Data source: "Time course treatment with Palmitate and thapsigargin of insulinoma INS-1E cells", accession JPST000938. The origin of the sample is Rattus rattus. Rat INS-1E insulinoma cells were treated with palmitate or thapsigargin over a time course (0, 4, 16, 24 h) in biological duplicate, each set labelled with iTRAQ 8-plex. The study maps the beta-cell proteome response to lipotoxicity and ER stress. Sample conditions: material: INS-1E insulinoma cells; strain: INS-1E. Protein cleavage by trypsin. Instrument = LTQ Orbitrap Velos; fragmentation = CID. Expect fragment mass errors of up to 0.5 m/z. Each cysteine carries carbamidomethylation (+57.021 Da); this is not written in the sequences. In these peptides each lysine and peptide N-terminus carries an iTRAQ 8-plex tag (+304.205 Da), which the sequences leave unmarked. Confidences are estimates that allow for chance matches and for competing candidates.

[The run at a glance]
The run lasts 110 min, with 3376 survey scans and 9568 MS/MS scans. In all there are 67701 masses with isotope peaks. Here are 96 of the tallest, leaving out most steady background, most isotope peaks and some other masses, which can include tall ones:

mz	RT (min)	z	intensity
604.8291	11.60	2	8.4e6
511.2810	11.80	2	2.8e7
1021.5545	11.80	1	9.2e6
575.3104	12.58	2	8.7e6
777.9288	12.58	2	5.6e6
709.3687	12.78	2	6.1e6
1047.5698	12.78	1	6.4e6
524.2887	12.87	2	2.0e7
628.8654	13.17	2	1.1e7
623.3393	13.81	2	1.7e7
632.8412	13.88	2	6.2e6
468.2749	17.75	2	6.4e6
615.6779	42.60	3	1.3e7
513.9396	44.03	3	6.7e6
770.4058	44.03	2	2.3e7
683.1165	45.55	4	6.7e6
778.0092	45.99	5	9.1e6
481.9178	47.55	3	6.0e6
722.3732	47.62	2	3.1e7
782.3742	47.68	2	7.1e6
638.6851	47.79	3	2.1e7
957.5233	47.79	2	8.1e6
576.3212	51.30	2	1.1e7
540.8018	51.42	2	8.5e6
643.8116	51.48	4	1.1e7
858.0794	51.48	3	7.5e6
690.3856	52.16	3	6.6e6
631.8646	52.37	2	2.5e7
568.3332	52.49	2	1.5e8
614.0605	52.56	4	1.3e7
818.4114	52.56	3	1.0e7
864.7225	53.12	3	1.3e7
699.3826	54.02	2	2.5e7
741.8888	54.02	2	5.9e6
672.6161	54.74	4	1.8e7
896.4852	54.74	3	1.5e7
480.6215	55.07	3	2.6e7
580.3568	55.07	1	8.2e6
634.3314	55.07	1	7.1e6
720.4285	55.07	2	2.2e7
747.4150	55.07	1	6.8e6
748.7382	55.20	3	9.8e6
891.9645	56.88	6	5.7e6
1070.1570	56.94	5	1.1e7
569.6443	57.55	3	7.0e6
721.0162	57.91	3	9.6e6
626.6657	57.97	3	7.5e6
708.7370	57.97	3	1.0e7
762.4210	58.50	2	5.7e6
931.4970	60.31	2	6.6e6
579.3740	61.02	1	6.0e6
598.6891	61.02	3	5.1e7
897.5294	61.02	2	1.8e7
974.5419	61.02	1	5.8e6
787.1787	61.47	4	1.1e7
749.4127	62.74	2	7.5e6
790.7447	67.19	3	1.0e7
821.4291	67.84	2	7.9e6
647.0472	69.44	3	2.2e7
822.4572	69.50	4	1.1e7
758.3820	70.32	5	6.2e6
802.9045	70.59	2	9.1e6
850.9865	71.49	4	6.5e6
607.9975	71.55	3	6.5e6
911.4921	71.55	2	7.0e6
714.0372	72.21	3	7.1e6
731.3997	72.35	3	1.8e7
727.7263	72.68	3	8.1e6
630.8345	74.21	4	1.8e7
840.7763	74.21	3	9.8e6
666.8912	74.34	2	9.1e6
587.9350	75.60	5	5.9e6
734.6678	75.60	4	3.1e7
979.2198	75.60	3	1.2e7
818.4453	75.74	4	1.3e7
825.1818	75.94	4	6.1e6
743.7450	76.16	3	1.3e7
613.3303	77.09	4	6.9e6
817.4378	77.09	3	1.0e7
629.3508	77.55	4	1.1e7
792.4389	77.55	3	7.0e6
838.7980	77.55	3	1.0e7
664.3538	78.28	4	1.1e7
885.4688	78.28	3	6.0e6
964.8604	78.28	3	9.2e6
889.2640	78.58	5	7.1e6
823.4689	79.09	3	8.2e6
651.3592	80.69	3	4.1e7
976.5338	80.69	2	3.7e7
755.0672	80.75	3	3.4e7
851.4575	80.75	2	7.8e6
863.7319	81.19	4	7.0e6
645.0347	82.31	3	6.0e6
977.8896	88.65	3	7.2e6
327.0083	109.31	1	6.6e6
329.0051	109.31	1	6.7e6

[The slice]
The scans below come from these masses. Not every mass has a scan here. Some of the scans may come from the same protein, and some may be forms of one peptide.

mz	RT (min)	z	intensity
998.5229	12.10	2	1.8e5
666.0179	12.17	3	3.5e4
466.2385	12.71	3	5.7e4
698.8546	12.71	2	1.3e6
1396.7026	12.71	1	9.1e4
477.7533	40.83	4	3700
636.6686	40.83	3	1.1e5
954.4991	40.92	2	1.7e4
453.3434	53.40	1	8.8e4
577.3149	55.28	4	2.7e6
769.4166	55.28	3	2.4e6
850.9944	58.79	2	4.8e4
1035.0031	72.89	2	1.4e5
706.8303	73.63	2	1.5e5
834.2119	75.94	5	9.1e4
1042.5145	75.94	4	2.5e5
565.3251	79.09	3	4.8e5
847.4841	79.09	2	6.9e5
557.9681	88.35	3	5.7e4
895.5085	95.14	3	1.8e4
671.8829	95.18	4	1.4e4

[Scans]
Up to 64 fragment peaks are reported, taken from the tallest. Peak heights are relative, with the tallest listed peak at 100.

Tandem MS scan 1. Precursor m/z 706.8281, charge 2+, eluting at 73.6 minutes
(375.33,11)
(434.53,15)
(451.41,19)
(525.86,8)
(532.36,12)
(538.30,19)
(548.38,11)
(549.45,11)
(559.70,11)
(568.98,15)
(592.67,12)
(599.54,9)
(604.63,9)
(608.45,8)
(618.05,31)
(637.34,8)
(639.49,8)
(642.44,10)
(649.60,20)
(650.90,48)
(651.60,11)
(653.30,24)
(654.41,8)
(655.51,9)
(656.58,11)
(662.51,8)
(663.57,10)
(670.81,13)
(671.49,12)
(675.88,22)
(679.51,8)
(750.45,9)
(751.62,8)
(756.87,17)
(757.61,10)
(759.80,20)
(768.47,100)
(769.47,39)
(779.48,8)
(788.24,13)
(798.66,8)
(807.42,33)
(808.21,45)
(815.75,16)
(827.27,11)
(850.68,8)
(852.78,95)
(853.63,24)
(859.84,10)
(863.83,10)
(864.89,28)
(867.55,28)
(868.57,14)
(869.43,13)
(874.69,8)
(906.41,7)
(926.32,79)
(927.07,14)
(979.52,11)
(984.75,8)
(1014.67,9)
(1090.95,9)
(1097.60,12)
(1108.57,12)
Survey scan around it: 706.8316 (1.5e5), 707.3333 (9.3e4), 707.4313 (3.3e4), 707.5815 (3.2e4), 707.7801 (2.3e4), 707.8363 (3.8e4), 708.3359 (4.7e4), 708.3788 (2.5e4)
Candidate: unidentified

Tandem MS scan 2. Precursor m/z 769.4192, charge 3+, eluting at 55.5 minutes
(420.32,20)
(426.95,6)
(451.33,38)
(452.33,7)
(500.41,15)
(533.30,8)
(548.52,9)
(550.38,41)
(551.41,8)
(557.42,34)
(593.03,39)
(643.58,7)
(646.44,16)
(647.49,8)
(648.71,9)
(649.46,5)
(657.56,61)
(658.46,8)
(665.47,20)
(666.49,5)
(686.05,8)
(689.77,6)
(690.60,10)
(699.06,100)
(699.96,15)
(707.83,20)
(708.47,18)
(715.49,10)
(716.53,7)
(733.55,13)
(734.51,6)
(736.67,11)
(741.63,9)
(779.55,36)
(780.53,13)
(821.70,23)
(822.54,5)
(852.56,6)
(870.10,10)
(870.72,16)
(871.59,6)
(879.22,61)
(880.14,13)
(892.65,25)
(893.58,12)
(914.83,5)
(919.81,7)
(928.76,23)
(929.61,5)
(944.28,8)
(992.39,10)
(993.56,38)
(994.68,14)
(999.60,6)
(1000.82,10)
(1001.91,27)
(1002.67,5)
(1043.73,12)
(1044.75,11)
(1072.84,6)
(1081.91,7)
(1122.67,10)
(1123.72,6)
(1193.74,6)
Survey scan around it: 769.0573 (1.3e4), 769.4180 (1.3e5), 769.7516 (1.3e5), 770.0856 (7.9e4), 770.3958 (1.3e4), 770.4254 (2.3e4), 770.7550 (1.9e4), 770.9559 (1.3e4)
Candidate: DLLSHENAETLNDVK, high, 99%
Protein: Calcium uniporter protein (Mcu, A6K3V1, Rattus norvegicus)
Assignments: 420.32 [b1] | 451.33 [y1] | 452.33 [y1 isotope] | 500.41 [b6^2] | 533.30 [b2] | 548.52 [b7-H2O^2 or y12-H2O^3] | 550.38 [y2] | 551.41 [y2 isotope] | 557.42 [b7^2] | 593.03 [b8^2] | 646.44 [b3] | 657.56 [b9^2] | 665.47 [y3] | 666.49 [y3 isotope] | 699.06 [b10-H2O^2] | 707.83 [b10^2] | 715.49 [b4-H2O] | 733.55 [b4] | 734.51 [b4 isotope] | 779.55 [y4] | 780.53 [y4 isotope] | 821.70 [b12^2] | 852.56 [b5-H2O] | 870.10 [b13-H2O^2] | 879.22 [b13^2] | 892.65 [y5] | 893.58 [y5 isotope] | 928.76 [b14^2] | 944.28 [y14^2] | 993.56 [y6] | 994.68 [y6 isotope] | 999.60 [b6] | 1122.67 [y7] | 1123.72 [y7 isotope] | 1193.74 [y8]

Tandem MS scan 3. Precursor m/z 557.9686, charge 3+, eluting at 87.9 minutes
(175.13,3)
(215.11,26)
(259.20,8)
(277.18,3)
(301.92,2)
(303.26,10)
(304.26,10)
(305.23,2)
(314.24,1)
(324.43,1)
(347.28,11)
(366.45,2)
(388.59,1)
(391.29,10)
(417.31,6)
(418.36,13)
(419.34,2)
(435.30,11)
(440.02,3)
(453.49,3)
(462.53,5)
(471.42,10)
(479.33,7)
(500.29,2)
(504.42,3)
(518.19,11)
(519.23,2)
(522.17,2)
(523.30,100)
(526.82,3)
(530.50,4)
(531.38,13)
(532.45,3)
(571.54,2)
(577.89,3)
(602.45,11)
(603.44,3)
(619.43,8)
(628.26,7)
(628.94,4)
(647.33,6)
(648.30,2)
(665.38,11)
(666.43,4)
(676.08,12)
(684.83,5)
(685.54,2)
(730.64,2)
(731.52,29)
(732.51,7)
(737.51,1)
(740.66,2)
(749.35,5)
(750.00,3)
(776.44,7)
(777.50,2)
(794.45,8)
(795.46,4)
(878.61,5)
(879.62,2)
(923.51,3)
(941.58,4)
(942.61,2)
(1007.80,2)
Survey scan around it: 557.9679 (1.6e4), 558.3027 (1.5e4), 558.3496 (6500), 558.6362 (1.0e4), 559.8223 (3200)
Candidate: ILAEFEM(ox)TLER, high, 99%
Protein: SH3 domain-binding protein 1 (Sh3bp1, D3ZFJ3, Rattus norvegicus)
Assignments: 175.13 [y1] | 304.26 [y2] | 417.31 [y3] | 418.36 [b1] | 419.34 [b1 isotope] | 440.02 [b5^2] | 471.42 [y7^2] | 504.42 [b6^2] | 518.19 [y4] | 519.23 [y4 isotope] | 526.82 [y8-H2O^2] | 531.38 [b2] | 532.45 [b2 isotope] | 577.89 [b7^2] | 602.45 [b3] | 603.44 [b3 isotope] | 647.33 [y5-H2O] | 648.30 [y5-H2O isotope] | 665.38 [y5] | 666.43 [y5 isotope] | 676.08 [b9-H2O^2] | 731.52 [b4] | 732.51 [b4 isotope] | 776.44 [y6-H2O] | 777.50 [y6-H2O isotope] | 794.45 [y6] | 795.46 [y6 isotope] | 878.61 [b5] | 879.62 [b5 isotope] | 923.51 [y7-H2O] | 941.58 [y7] | 942.61 [y7 isotope]

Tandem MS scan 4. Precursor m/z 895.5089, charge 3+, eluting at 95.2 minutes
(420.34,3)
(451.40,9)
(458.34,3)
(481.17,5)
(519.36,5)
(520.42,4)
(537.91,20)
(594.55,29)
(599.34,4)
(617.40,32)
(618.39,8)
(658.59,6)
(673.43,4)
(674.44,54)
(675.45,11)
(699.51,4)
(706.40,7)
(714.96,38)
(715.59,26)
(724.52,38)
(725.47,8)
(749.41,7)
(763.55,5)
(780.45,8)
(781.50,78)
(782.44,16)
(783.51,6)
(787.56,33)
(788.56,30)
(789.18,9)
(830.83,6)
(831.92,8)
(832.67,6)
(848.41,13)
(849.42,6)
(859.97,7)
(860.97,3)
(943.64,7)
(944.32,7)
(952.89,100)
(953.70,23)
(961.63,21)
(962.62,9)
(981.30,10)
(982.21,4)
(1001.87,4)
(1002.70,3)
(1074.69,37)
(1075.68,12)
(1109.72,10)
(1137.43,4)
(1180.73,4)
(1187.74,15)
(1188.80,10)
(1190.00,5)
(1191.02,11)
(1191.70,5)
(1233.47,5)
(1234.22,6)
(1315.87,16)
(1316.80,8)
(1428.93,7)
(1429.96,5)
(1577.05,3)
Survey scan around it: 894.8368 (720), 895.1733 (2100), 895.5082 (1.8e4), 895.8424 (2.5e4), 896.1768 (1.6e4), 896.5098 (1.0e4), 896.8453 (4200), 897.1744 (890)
Candidate: DVTEVLILQLFSQIGP(ox)CK, fairly high, 90%
Protein: Nucleolysin TIAR (Tial1, A0A9K3Y710, Rattus norvegicus)
Assignments: 420.34 [b1] | 451.40 [y1] | 519.36 [b2] | 537.91 [b7^2] | 594.55 [b8^2] | 658.59 [b9^2] | 714.96 [b10^2] | 724.52 [y3] | 725.47 [y3 isotope] | 763.55 [y4-H2O] | 781.50 [y4] | 782.44 [y4 isotope] | 848.41 [b5] | 849.42 [b5 isotope] | 952.89 [b14^2] | 961.63 [b6] | 962.62 [b6 isotope] | 981.30 [b15^2] | 1074.69 [b7] | 1075.68 [b7 isotope] | 1109.72 [y7] | 1187.74 [b8] | 1188.80 [b8 isotope] | 1315.87 [b9] | 1316.80 [b9 isotope] | 1428.93 [b10] | 1429.96 [b10 isotope]

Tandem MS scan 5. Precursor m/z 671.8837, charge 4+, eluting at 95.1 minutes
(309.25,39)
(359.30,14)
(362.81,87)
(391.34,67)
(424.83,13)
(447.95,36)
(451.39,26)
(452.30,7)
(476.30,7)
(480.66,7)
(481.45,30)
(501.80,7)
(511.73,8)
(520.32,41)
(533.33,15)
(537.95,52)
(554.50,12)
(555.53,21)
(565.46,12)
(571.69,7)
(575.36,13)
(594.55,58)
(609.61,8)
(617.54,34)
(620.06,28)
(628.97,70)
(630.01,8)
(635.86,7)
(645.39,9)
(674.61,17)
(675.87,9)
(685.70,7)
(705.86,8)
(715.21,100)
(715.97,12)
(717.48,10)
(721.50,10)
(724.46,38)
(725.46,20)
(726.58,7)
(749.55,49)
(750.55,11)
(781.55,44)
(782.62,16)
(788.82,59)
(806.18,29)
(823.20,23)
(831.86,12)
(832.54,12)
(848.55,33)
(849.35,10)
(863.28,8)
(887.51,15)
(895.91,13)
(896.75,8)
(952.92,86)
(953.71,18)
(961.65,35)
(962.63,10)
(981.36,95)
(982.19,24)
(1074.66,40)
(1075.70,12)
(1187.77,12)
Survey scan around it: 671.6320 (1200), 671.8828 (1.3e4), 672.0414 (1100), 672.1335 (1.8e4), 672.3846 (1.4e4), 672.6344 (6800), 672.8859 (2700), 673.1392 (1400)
The same neutral mass as scan 4, in a different charge state and at about the same time. Shared peaks include that scan's b7, b8, b10^2, b14^2, b15^2, y1, y3 and y4.
Candidate: DVTEVLILQLFSQIGP(ox)CK, fairly high, 90%
Protein: Nucleolysin TIAR (Tial1, A0A9K3Y710, Rattus norvegicus)
Assignments: 362.81 [y3^2] | 391.34 [y4^2] | 424.83 [b5^2] | 447.95 [y5^2] | 451.39 [y1] | 452.30 [y1 isotope] | 481.45 [b6^2] | 555.53 [y7^2] | 628.97 [y8^2] | 685.70 [y9^2] | 715.21 [b10^2] | 721.50 [a4] | 724.46 [y3] | 725.46 [y3 isotope] | 749.55 [y10^2 or b4] | 781.55 [y4] | 782.62 [y4 isotope] | 788.82 [b11^2] | 806.18 [y11^2] | 823.20 [b12-H2O^2] | 848.55 [b5] | 849.35 [b5 isotope] | 952.92 [b14^2] | 961.65 [b6] | 962.63 [b6 isotope] | 981.36 [b15^2] | 1074.66 [b7] | 1075.70 [b7 isotope] | 1187.77 [b8]

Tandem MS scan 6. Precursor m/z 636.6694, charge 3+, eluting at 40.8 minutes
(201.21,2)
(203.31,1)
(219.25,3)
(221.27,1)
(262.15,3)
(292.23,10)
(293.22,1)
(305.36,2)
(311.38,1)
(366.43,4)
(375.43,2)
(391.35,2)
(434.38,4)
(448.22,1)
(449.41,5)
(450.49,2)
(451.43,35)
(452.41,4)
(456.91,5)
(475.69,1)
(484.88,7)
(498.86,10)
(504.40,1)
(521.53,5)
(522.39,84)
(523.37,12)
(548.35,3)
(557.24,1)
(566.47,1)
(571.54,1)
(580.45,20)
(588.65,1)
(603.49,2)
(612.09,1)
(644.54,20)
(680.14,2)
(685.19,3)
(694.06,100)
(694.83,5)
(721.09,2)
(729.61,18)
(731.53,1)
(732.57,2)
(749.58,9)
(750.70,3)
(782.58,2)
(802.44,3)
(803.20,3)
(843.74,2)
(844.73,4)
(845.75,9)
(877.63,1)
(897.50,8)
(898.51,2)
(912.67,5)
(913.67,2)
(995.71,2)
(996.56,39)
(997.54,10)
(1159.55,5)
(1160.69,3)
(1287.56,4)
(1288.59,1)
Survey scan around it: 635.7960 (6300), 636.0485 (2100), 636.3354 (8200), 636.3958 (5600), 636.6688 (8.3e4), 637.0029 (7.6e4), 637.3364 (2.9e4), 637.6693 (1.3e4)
Candidate: ENSM(ox)DVYQVAK, high, 99%
Protein: Receptor-type tyrosine-protein phosphatase zeta (Ptprz1, Q62656, Rattus norvegicus)
Assignments: 375.43 [y4^2] | 449.41 [b5^2] | 451.43 [y1] | 452.41 [y1 isotope] | 456.91 [y5^2] | 498.86 [b6^2] | 522.39 [y2] | 523.37 [y2 isotope] | 548.35 [b2] | 580.45 [b7^2] | 603.49 [y3-H2O] | 644.54 [b8^2] | 694.06 [b9^2] | 729.61 [b10^2] | 732.57 [y4-NH3] | 749.58 [y4] | 750.70 [y4 isotope] | 897.50 [b5] | 898.51 [b5 isotope] | 912.67 [y5] | 913.67 [y5 isotope] | 996.56 [b6] | 997.54 [b6 isotope] | 1159.55 [b7] | 1160.69 [b7 isotope] | 1287.56 [b8] | 1288.59 [b8 isotope]

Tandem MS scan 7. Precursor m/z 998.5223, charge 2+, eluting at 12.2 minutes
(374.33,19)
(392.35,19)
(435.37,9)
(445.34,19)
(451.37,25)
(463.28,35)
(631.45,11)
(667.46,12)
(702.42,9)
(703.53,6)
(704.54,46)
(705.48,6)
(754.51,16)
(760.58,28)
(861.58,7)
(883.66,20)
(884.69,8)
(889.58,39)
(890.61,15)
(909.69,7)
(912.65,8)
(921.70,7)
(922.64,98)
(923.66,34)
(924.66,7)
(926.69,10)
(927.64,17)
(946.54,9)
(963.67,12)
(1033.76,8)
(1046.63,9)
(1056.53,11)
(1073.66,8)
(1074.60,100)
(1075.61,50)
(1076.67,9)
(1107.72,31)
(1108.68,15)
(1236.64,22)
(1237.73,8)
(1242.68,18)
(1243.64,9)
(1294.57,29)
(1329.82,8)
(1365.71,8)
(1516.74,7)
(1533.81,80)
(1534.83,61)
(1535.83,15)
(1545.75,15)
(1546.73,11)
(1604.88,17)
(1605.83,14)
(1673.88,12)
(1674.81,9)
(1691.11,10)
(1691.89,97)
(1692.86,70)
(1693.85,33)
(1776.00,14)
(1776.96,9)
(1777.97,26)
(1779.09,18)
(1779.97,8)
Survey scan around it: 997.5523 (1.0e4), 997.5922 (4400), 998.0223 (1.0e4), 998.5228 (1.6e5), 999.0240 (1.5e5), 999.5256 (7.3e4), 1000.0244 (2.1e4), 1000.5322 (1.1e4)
Candidate: SAPAEEGQPASSEK, high, 99%
Protein: Spermatogenesis associated, serine-rich 2 (Spats2, A0A8I6ANK6, Rattus norvegicus)
Assignments: 392.35 [b1] | 435.37 [a2] | 445.34 [b2-H2O] | 451.37 [y1] | 463.28 [b2] | 631.45 [b4] | 667.46 [y3] | 754.51 [y4] | 760.58 [b5] | 861.58 [a6] | 889.58 [b6] | 890.61 [b6 isotope] | 922.64 [y6] | 923.66 [y6 isotope] | 946.54 [b7] | 1033.76 [y7-NH3] | 1046.63 [a8] | 1056.53 [b8-H2O] | 1074.60 [b8] | 1075.61 [b8 isotope] | 1107.72 [y8] | 1108.68 [y8 isotope] | 1236.64 [y9] | 1237.73 [y9 isotope] | 1242.68 [b10] | 1243.64 [b10 isotope] | 1329.82 [b11] | 1365.71 [y10] | 1516.74 [y12-NH3] | 1533.81 [y12] | 1534.83 [y12 isotope] | 1545.75 [b13] | 1546.73 [b13 isotope] | 1604.88 [y13] | 1605.83 [y13 isotope]

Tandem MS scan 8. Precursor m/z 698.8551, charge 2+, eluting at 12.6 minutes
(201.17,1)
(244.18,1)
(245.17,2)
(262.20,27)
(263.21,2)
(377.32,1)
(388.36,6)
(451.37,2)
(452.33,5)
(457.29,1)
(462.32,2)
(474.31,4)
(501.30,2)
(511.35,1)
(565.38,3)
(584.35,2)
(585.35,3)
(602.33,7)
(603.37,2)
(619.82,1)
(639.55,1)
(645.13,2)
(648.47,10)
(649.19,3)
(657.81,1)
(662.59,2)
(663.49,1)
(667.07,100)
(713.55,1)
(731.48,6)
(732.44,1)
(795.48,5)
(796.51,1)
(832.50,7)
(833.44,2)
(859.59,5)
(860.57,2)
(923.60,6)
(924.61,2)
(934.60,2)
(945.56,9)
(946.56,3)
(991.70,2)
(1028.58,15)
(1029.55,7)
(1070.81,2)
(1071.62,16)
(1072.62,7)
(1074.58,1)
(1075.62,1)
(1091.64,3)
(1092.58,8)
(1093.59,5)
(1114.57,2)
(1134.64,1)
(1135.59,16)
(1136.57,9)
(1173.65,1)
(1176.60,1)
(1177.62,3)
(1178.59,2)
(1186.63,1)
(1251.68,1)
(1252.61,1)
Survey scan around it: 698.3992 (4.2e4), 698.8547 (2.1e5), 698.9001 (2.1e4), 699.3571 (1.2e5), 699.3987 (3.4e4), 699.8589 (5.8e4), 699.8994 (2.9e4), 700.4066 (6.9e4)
Candidate: M(ox)ITEQPDSR, high, 99%
Protein: Nucleolysin TIAR (Tial1, A0A9K3Y710, Rattus norvegicus)
Assignments: 262.20 [y2] | 452.33 [b1] | 474.31 [y4] | 565.38 [b2] | 584.35 [y5-H2O] | 585.35 [y5-NH3] | 602.33 [y5] | 603.37 [y5 isotope] | 648.47 [b3-H2O] | 731.48 [y6] | 732.44 [y6 isotope] | 795.48 [b4] | 796.51 [b4 isotope] | 832.50 [y7] | 833.44 [y7 isotope] | 923.60 [b5] | 924.61 [b5 isotope] | 945.56 [y8] | 946.56 [y8 isotope] | 1135.59 [b7] | 1136.57 [b7 isotope]

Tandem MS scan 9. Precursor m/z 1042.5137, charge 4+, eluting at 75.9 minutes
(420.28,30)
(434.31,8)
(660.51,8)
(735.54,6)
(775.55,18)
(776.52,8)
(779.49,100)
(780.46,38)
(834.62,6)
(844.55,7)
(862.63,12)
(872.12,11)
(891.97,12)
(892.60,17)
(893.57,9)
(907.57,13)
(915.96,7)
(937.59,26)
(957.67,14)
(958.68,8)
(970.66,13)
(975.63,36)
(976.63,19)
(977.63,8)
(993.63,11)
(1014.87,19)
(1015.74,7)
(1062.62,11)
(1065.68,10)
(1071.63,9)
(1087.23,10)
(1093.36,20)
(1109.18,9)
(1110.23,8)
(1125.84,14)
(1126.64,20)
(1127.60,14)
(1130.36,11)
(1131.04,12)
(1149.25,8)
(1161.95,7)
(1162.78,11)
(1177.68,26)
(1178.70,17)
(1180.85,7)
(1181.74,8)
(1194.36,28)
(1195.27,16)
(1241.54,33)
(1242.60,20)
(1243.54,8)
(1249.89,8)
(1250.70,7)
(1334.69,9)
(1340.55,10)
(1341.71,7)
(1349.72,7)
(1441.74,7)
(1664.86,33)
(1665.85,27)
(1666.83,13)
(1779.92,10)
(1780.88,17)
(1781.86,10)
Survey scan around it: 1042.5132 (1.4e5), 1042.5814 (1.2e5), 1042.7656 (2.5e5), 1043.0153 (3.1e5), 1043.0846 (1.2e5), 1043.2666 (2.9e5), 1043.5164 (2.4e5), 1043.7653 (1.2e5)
Candidate: ELLDSLPM(ox)DAYTHGCILHPELTVDSM(ox)IPAYATTR, high, 99%
Protein: Ganglioside-induced differentiation-associated protein 1 (Gdap1, D4A5X7, Rattus norvegicus)
Assignments: 434.31 [b1] | 660.51 [b3] | 775.55 [b4] | 776.52 [b4 isotope] | 779.49 [y7] | 780.46 [y7 isotope] | 834.62 [a5] | 844.55 [b5-H2O] | 862.63 [b5] | 872.12 [b20^3] | 892.60 [y8] | 893.57 [y8 isotope] | 957.67 [b6-H2O] | 958.68 [b6-H2O isotope] | 975.63 [b6] | 976.63 [b6 isotope] | 1014.87 [b24^3] | 1125.84 [b17^2] | 1126.64 [y10] | 1127.60 [y10 isotope] | 1130.36 [b27^3] | 1162.78 [b28^3] | 1194.36 [b18^2] | 1241.54 [y11] | 1249.89 [y22^2] | 1334.69 [b9] | 1441.74 [y13] | 1780.88 [y16] | 1781.86 [y16 isotope]

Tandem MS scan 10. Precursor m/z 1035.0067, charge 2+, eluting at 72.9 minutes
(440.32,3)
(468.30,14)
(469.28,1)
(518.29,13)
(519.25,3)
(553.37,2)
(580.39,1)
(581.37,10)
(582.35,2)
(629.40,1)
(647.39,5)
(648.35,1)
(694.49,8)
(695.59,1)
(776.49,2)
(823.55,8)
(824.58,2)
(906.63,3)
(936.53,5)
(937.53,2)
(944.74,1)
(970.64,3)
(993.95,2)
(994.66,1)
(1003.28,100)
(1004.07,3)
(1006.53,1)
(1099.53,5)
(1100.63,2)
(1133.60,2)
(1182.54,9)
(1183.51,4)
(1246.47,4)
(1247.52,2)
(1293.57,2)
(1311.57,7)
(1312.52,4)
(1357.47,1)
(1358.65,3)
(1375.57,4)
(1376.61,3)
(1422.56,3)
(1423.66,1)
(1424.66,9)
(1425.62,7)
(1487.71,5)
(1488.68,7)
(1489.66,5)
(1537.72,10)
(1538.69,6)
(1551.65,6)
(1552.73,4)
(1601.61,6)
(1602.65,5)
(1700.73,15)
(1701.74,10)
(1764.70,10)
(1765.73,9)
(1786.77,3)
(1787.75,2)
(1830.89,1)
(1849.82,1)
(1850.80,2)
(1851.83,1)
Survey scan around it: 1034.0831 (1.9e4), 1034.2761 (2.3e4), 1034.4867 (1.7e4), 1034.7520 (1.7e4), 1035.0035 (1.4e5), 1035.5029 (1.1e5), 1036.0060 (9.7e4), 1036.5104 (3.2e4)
Candidate: YILEM(ox)YCEEPFVR, high, 99%
Protein: Pseudouridylate synthase 1 homolog (Pus1, Q4KM92, Rattus norvegicus)
Assignments: 440.32 [a1] | 468.30 [b1] | 469.28 [b1 isotope] | 518.29 [y4] | 519.25 [y4 isotope] | 553.37 [a2] | 581.37 [b2] | 582.35 [b2 isotope] | 629.40 [y5-H2O] | 647.39 [y5] | 648.35 [y5 isotope] | 694.49 [b3] | 695.59 [b3 isotope] | 776.49 [y6] | 823.55 [b4] | 824.58 [b4 isotope] | 936.53 [y7] | 937.53 [y7 isotope] | 970.64 [b5] | 1099.53 [y8] | 1100.63 [y8 isotope] | 1133.60 [b6] | 1246.47 [y9] | 1247.52 [y9 isotope] | 1293.57 [b7] | 1358.65 [y10-NH3] | 1375.57 [y10] | 1376.61 [y10 isotope] | 1422.56 [b8] | 1423.66 [b8 isotope] | 1488.68 [y11] | 1489.66 [y11 isotope] | 1551.65 [b9] | 1552.73 [b9 isotope] | 1601.61 [y12] | 1602.65 [y12 isotope]

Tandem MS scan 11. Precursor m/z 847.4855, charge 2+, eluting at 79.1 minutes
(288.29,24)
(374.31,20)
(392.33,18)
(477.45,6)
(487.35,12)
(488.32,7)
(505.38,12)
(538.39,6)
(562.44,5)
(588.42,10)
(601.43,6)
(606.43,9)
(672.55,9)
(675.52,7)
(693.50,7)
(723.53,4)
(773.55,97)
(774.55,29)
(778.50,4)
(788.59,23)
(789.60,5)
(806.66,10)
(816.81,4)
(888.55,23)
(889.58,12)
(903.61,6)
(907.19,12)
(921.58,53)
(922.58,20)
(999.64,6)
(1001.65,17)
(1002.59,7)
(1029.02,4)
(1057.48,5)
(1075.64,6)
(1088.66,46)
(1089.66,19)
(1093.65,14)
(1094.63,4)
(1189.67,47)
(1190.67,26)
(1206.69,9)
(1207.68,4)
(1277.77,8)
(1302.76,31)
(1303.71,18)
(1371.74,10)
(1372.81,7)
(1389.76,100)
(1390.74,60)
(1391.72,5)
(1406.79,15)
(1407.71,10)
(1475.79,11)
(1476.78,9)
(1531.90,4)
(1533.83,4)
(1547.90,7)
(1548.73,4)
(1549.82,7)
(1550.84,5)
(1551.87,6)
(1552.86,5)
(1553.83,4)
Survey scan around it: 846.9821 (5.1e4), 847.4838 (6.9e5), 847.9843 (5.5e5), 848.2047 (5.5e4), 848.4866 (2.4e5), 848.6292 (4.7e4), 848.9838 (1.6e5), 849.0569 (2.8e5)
Candidate: SLTSLDTALAELR, high, 99%
Protein: SH3 domain-binding protein 1 (Sh3bp1, D3ZFJ3, Rattus norvegicus)
Assignments: 288.29 [y2] | 392.33 [b1] | 477.45 [a2] | 487.35 [b2-H2O] | 505.38 [b2] | 588.42 [b3-H2O] | 601.43 [y5] | 606.43 [b3] | 672.55 [y6] | 675.52 [b4-H2O] | 693.50 [b4] | 773.55 [y7] | 774.55 [y7 isotope] | 778.50 [a5] | 788.59 [b5-H2O] | 789.60 [b5-H2O isotope] | 806.66 [b5] | 888.55 [y8] | 889.58 [y8 isotope] | 903.61 [b6-H2O] | 921.58 [b6] | 922.58 [b6 isotope] | 1001.65 [y9] | 1002.59 [y9 isotope] | 1075.64 [b8-H2O] | 1088.66 [y10] | 1089.66 [y10 isotope] | 1093.65 [b8] | 1094.63 [b8 isotope] | 1189.67 [y11] | 1190.67 [y11 isotope] | 1206.69 [b9] | 1207.68 [b9 isotope] | 1277.77 [b10] | 1302.76 [y12] | 1303.71 [y12 isotope] | 1406.79 [b11] | 1407.71 [b11 isotope]

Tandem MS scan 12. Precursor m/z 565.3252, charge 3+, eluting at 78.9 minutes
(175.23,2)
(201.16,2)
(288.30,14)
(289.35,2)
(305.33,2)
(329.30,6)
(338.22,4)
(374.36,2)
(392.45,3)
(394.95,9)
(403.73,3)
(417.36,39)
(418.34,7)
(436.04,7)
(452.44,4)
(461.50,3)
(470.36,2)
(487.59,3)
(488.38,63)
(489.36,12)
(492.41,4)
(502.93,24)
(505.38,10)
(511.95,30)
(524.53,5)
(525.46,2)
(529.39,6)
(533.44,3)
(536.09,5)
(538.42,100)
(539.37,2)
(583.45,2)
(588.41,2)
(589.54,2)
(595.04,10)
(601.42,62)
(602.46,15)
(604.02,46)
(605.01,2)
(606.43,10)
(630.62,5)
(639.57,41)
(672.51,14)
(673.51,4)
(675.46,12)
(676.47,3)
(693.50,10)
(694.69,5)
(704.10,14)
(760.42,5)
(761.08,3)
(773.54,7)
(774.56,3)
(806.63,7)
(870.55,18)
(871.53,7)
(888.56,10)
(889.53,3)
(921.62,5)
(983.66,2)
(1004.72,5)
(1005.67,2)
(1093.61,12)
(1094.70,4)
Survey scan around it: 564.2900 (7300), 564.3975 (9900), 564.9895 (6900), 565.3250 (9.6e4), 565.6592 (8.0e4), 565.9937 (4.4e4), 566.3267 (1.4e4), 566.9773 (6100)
The same neutral mass as scan 11, in a different charge state and at about the same time. Recurring here: that scan's b5, b6, b8, y2, y5, y6, y7 and y8.
Candidate: SLTSLDTALAELR, high, 99%
Protein: SH3 domain-binding protein 1 (Sh3bp1, D3ZFJ3, Rattus norvegicus)
Assignments: 175.23 [y1] | 288.30 [y2] | 392.45 [b1] | 417.36 [y3] | 418.34 [y3 isotope] | 452.44 [b6-H2O^2] | 461.50 [b6^2] | 470.36 [y4-H2O] | 488.38 [y4] | 489.36 [y4 isotope] | 492.41 [y9-H2O^2] | 502.93 [b7-H2O^2] | 505.38 [b2] | 511.95 [b7^2] | 538.42 [b8-H2O^2] | 583.45 [y5-H2O] | 588.41 [b3-H2O] | 595.04 [b9-H2O^2] | 601.42 [y5] | 602.46 [y5 isotope] | 604.02 [b9^2] | 606.43 [b3] | 639.57 [b10^2] | 672.51 [y6] | 673.51 [y6 isotope] | 675.46 [b4-H2O] | 676.47 [b4-H2O isotope] | 693.50 [b4] | 694.69 [b4 isotope] | 704.10 [b11^2] | 760.42 [b12^2] | 773.54 [y7] | 774.56 [y7 isotope] | 806.63 [b5] | 870.55 [y8-H2O] | 888.56 [y8] | 889.53 [y8 isotope] | 921.62 [b6] | 1004.72 [b7-H2O] | 1005.67 [b7-H2O isotope] | 1093.61 [b8] | 1094.70 [b8 isotope]

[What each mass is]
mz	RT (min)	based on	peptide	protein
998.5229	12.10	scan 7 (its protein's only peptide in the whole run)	SAPAEEGQPASSEK	Spats2 (rests on one peptide)
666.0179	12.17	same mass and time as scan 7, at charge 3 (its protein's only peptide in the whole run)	SAPAEEGQPASSEK	Spats2 (rests on one peptide)
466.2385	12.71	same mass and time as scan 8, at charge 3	M(ox)ITEQPDSR	Tial1
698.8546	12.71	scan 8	M(ox)ITEQPDSR	Tial1
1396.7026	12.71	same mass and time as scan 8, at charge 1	M(ox)ITEQPDSR	Tial1
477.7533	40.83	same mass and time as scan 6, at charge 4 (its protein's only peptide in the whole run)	ENSM(ox)DVYQVAK	Ptprz1 (rests on one peptide)
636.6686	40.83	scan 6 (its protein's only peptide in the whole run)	ENSM(ox)DVYQVAK	Ptprz1 (rests on one peptide)
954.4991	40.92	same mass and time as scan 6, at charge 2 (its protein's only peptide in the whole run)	ENSM(ox)DVYQVAK	Ptprz1 (rests on one peptide)
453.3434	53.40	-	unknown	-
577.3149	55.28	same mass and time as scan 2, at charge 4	DLLSHENAETLNDVK	Mcu
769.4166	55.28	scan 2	DLLSHENAETLNDVK	Mcu
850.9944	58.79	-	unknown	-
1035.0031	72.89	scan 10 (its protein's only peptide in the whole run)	YILEM(ox)YCEEPFVR	Pus1 (rests on one peptide)
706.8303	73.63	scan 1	unknown	-
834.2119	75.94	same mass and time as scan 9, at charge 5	ELLDSLPM(ox)DAYTHGCILHPELTVDSM(ox)IPAYATTR	Gdap1
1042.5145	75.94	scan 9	ELLDSLPM(ox)DAYTHGCILHPELTVDSM(ox)IPAYATTR	Gdap1
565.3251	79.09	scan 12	SLTSLDTALAELR	Sh3bp1
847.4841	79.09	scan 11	SLTSLDTALAELR	Sh3bp1
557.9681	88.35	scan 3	ILAEFEM(ox)TLER	Sh3bp1
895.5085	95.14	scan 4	DVTEVLILQLFSQIGP(ox)CK	Tial1
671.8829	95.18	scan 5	DVTEVLILQLFSQIGP(ox)CK	Tial1

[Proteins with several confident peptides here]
- Scans 3, 11 and 12: 2 peptides of SH3 domain-binding protein 1 (Sh3bp1, D3ZFJ3, Rattus norvegicus). These scans cover residues 111-121 and 241-253 of its 689 residues.
- Scans 4, 5 and 8: 2 peptides of Nucleolysin TIAR (Tial1, A0A9K3Y710, Rattus norvegicus). These scans cover residues 19-36 and 40-48 of its 392 residues.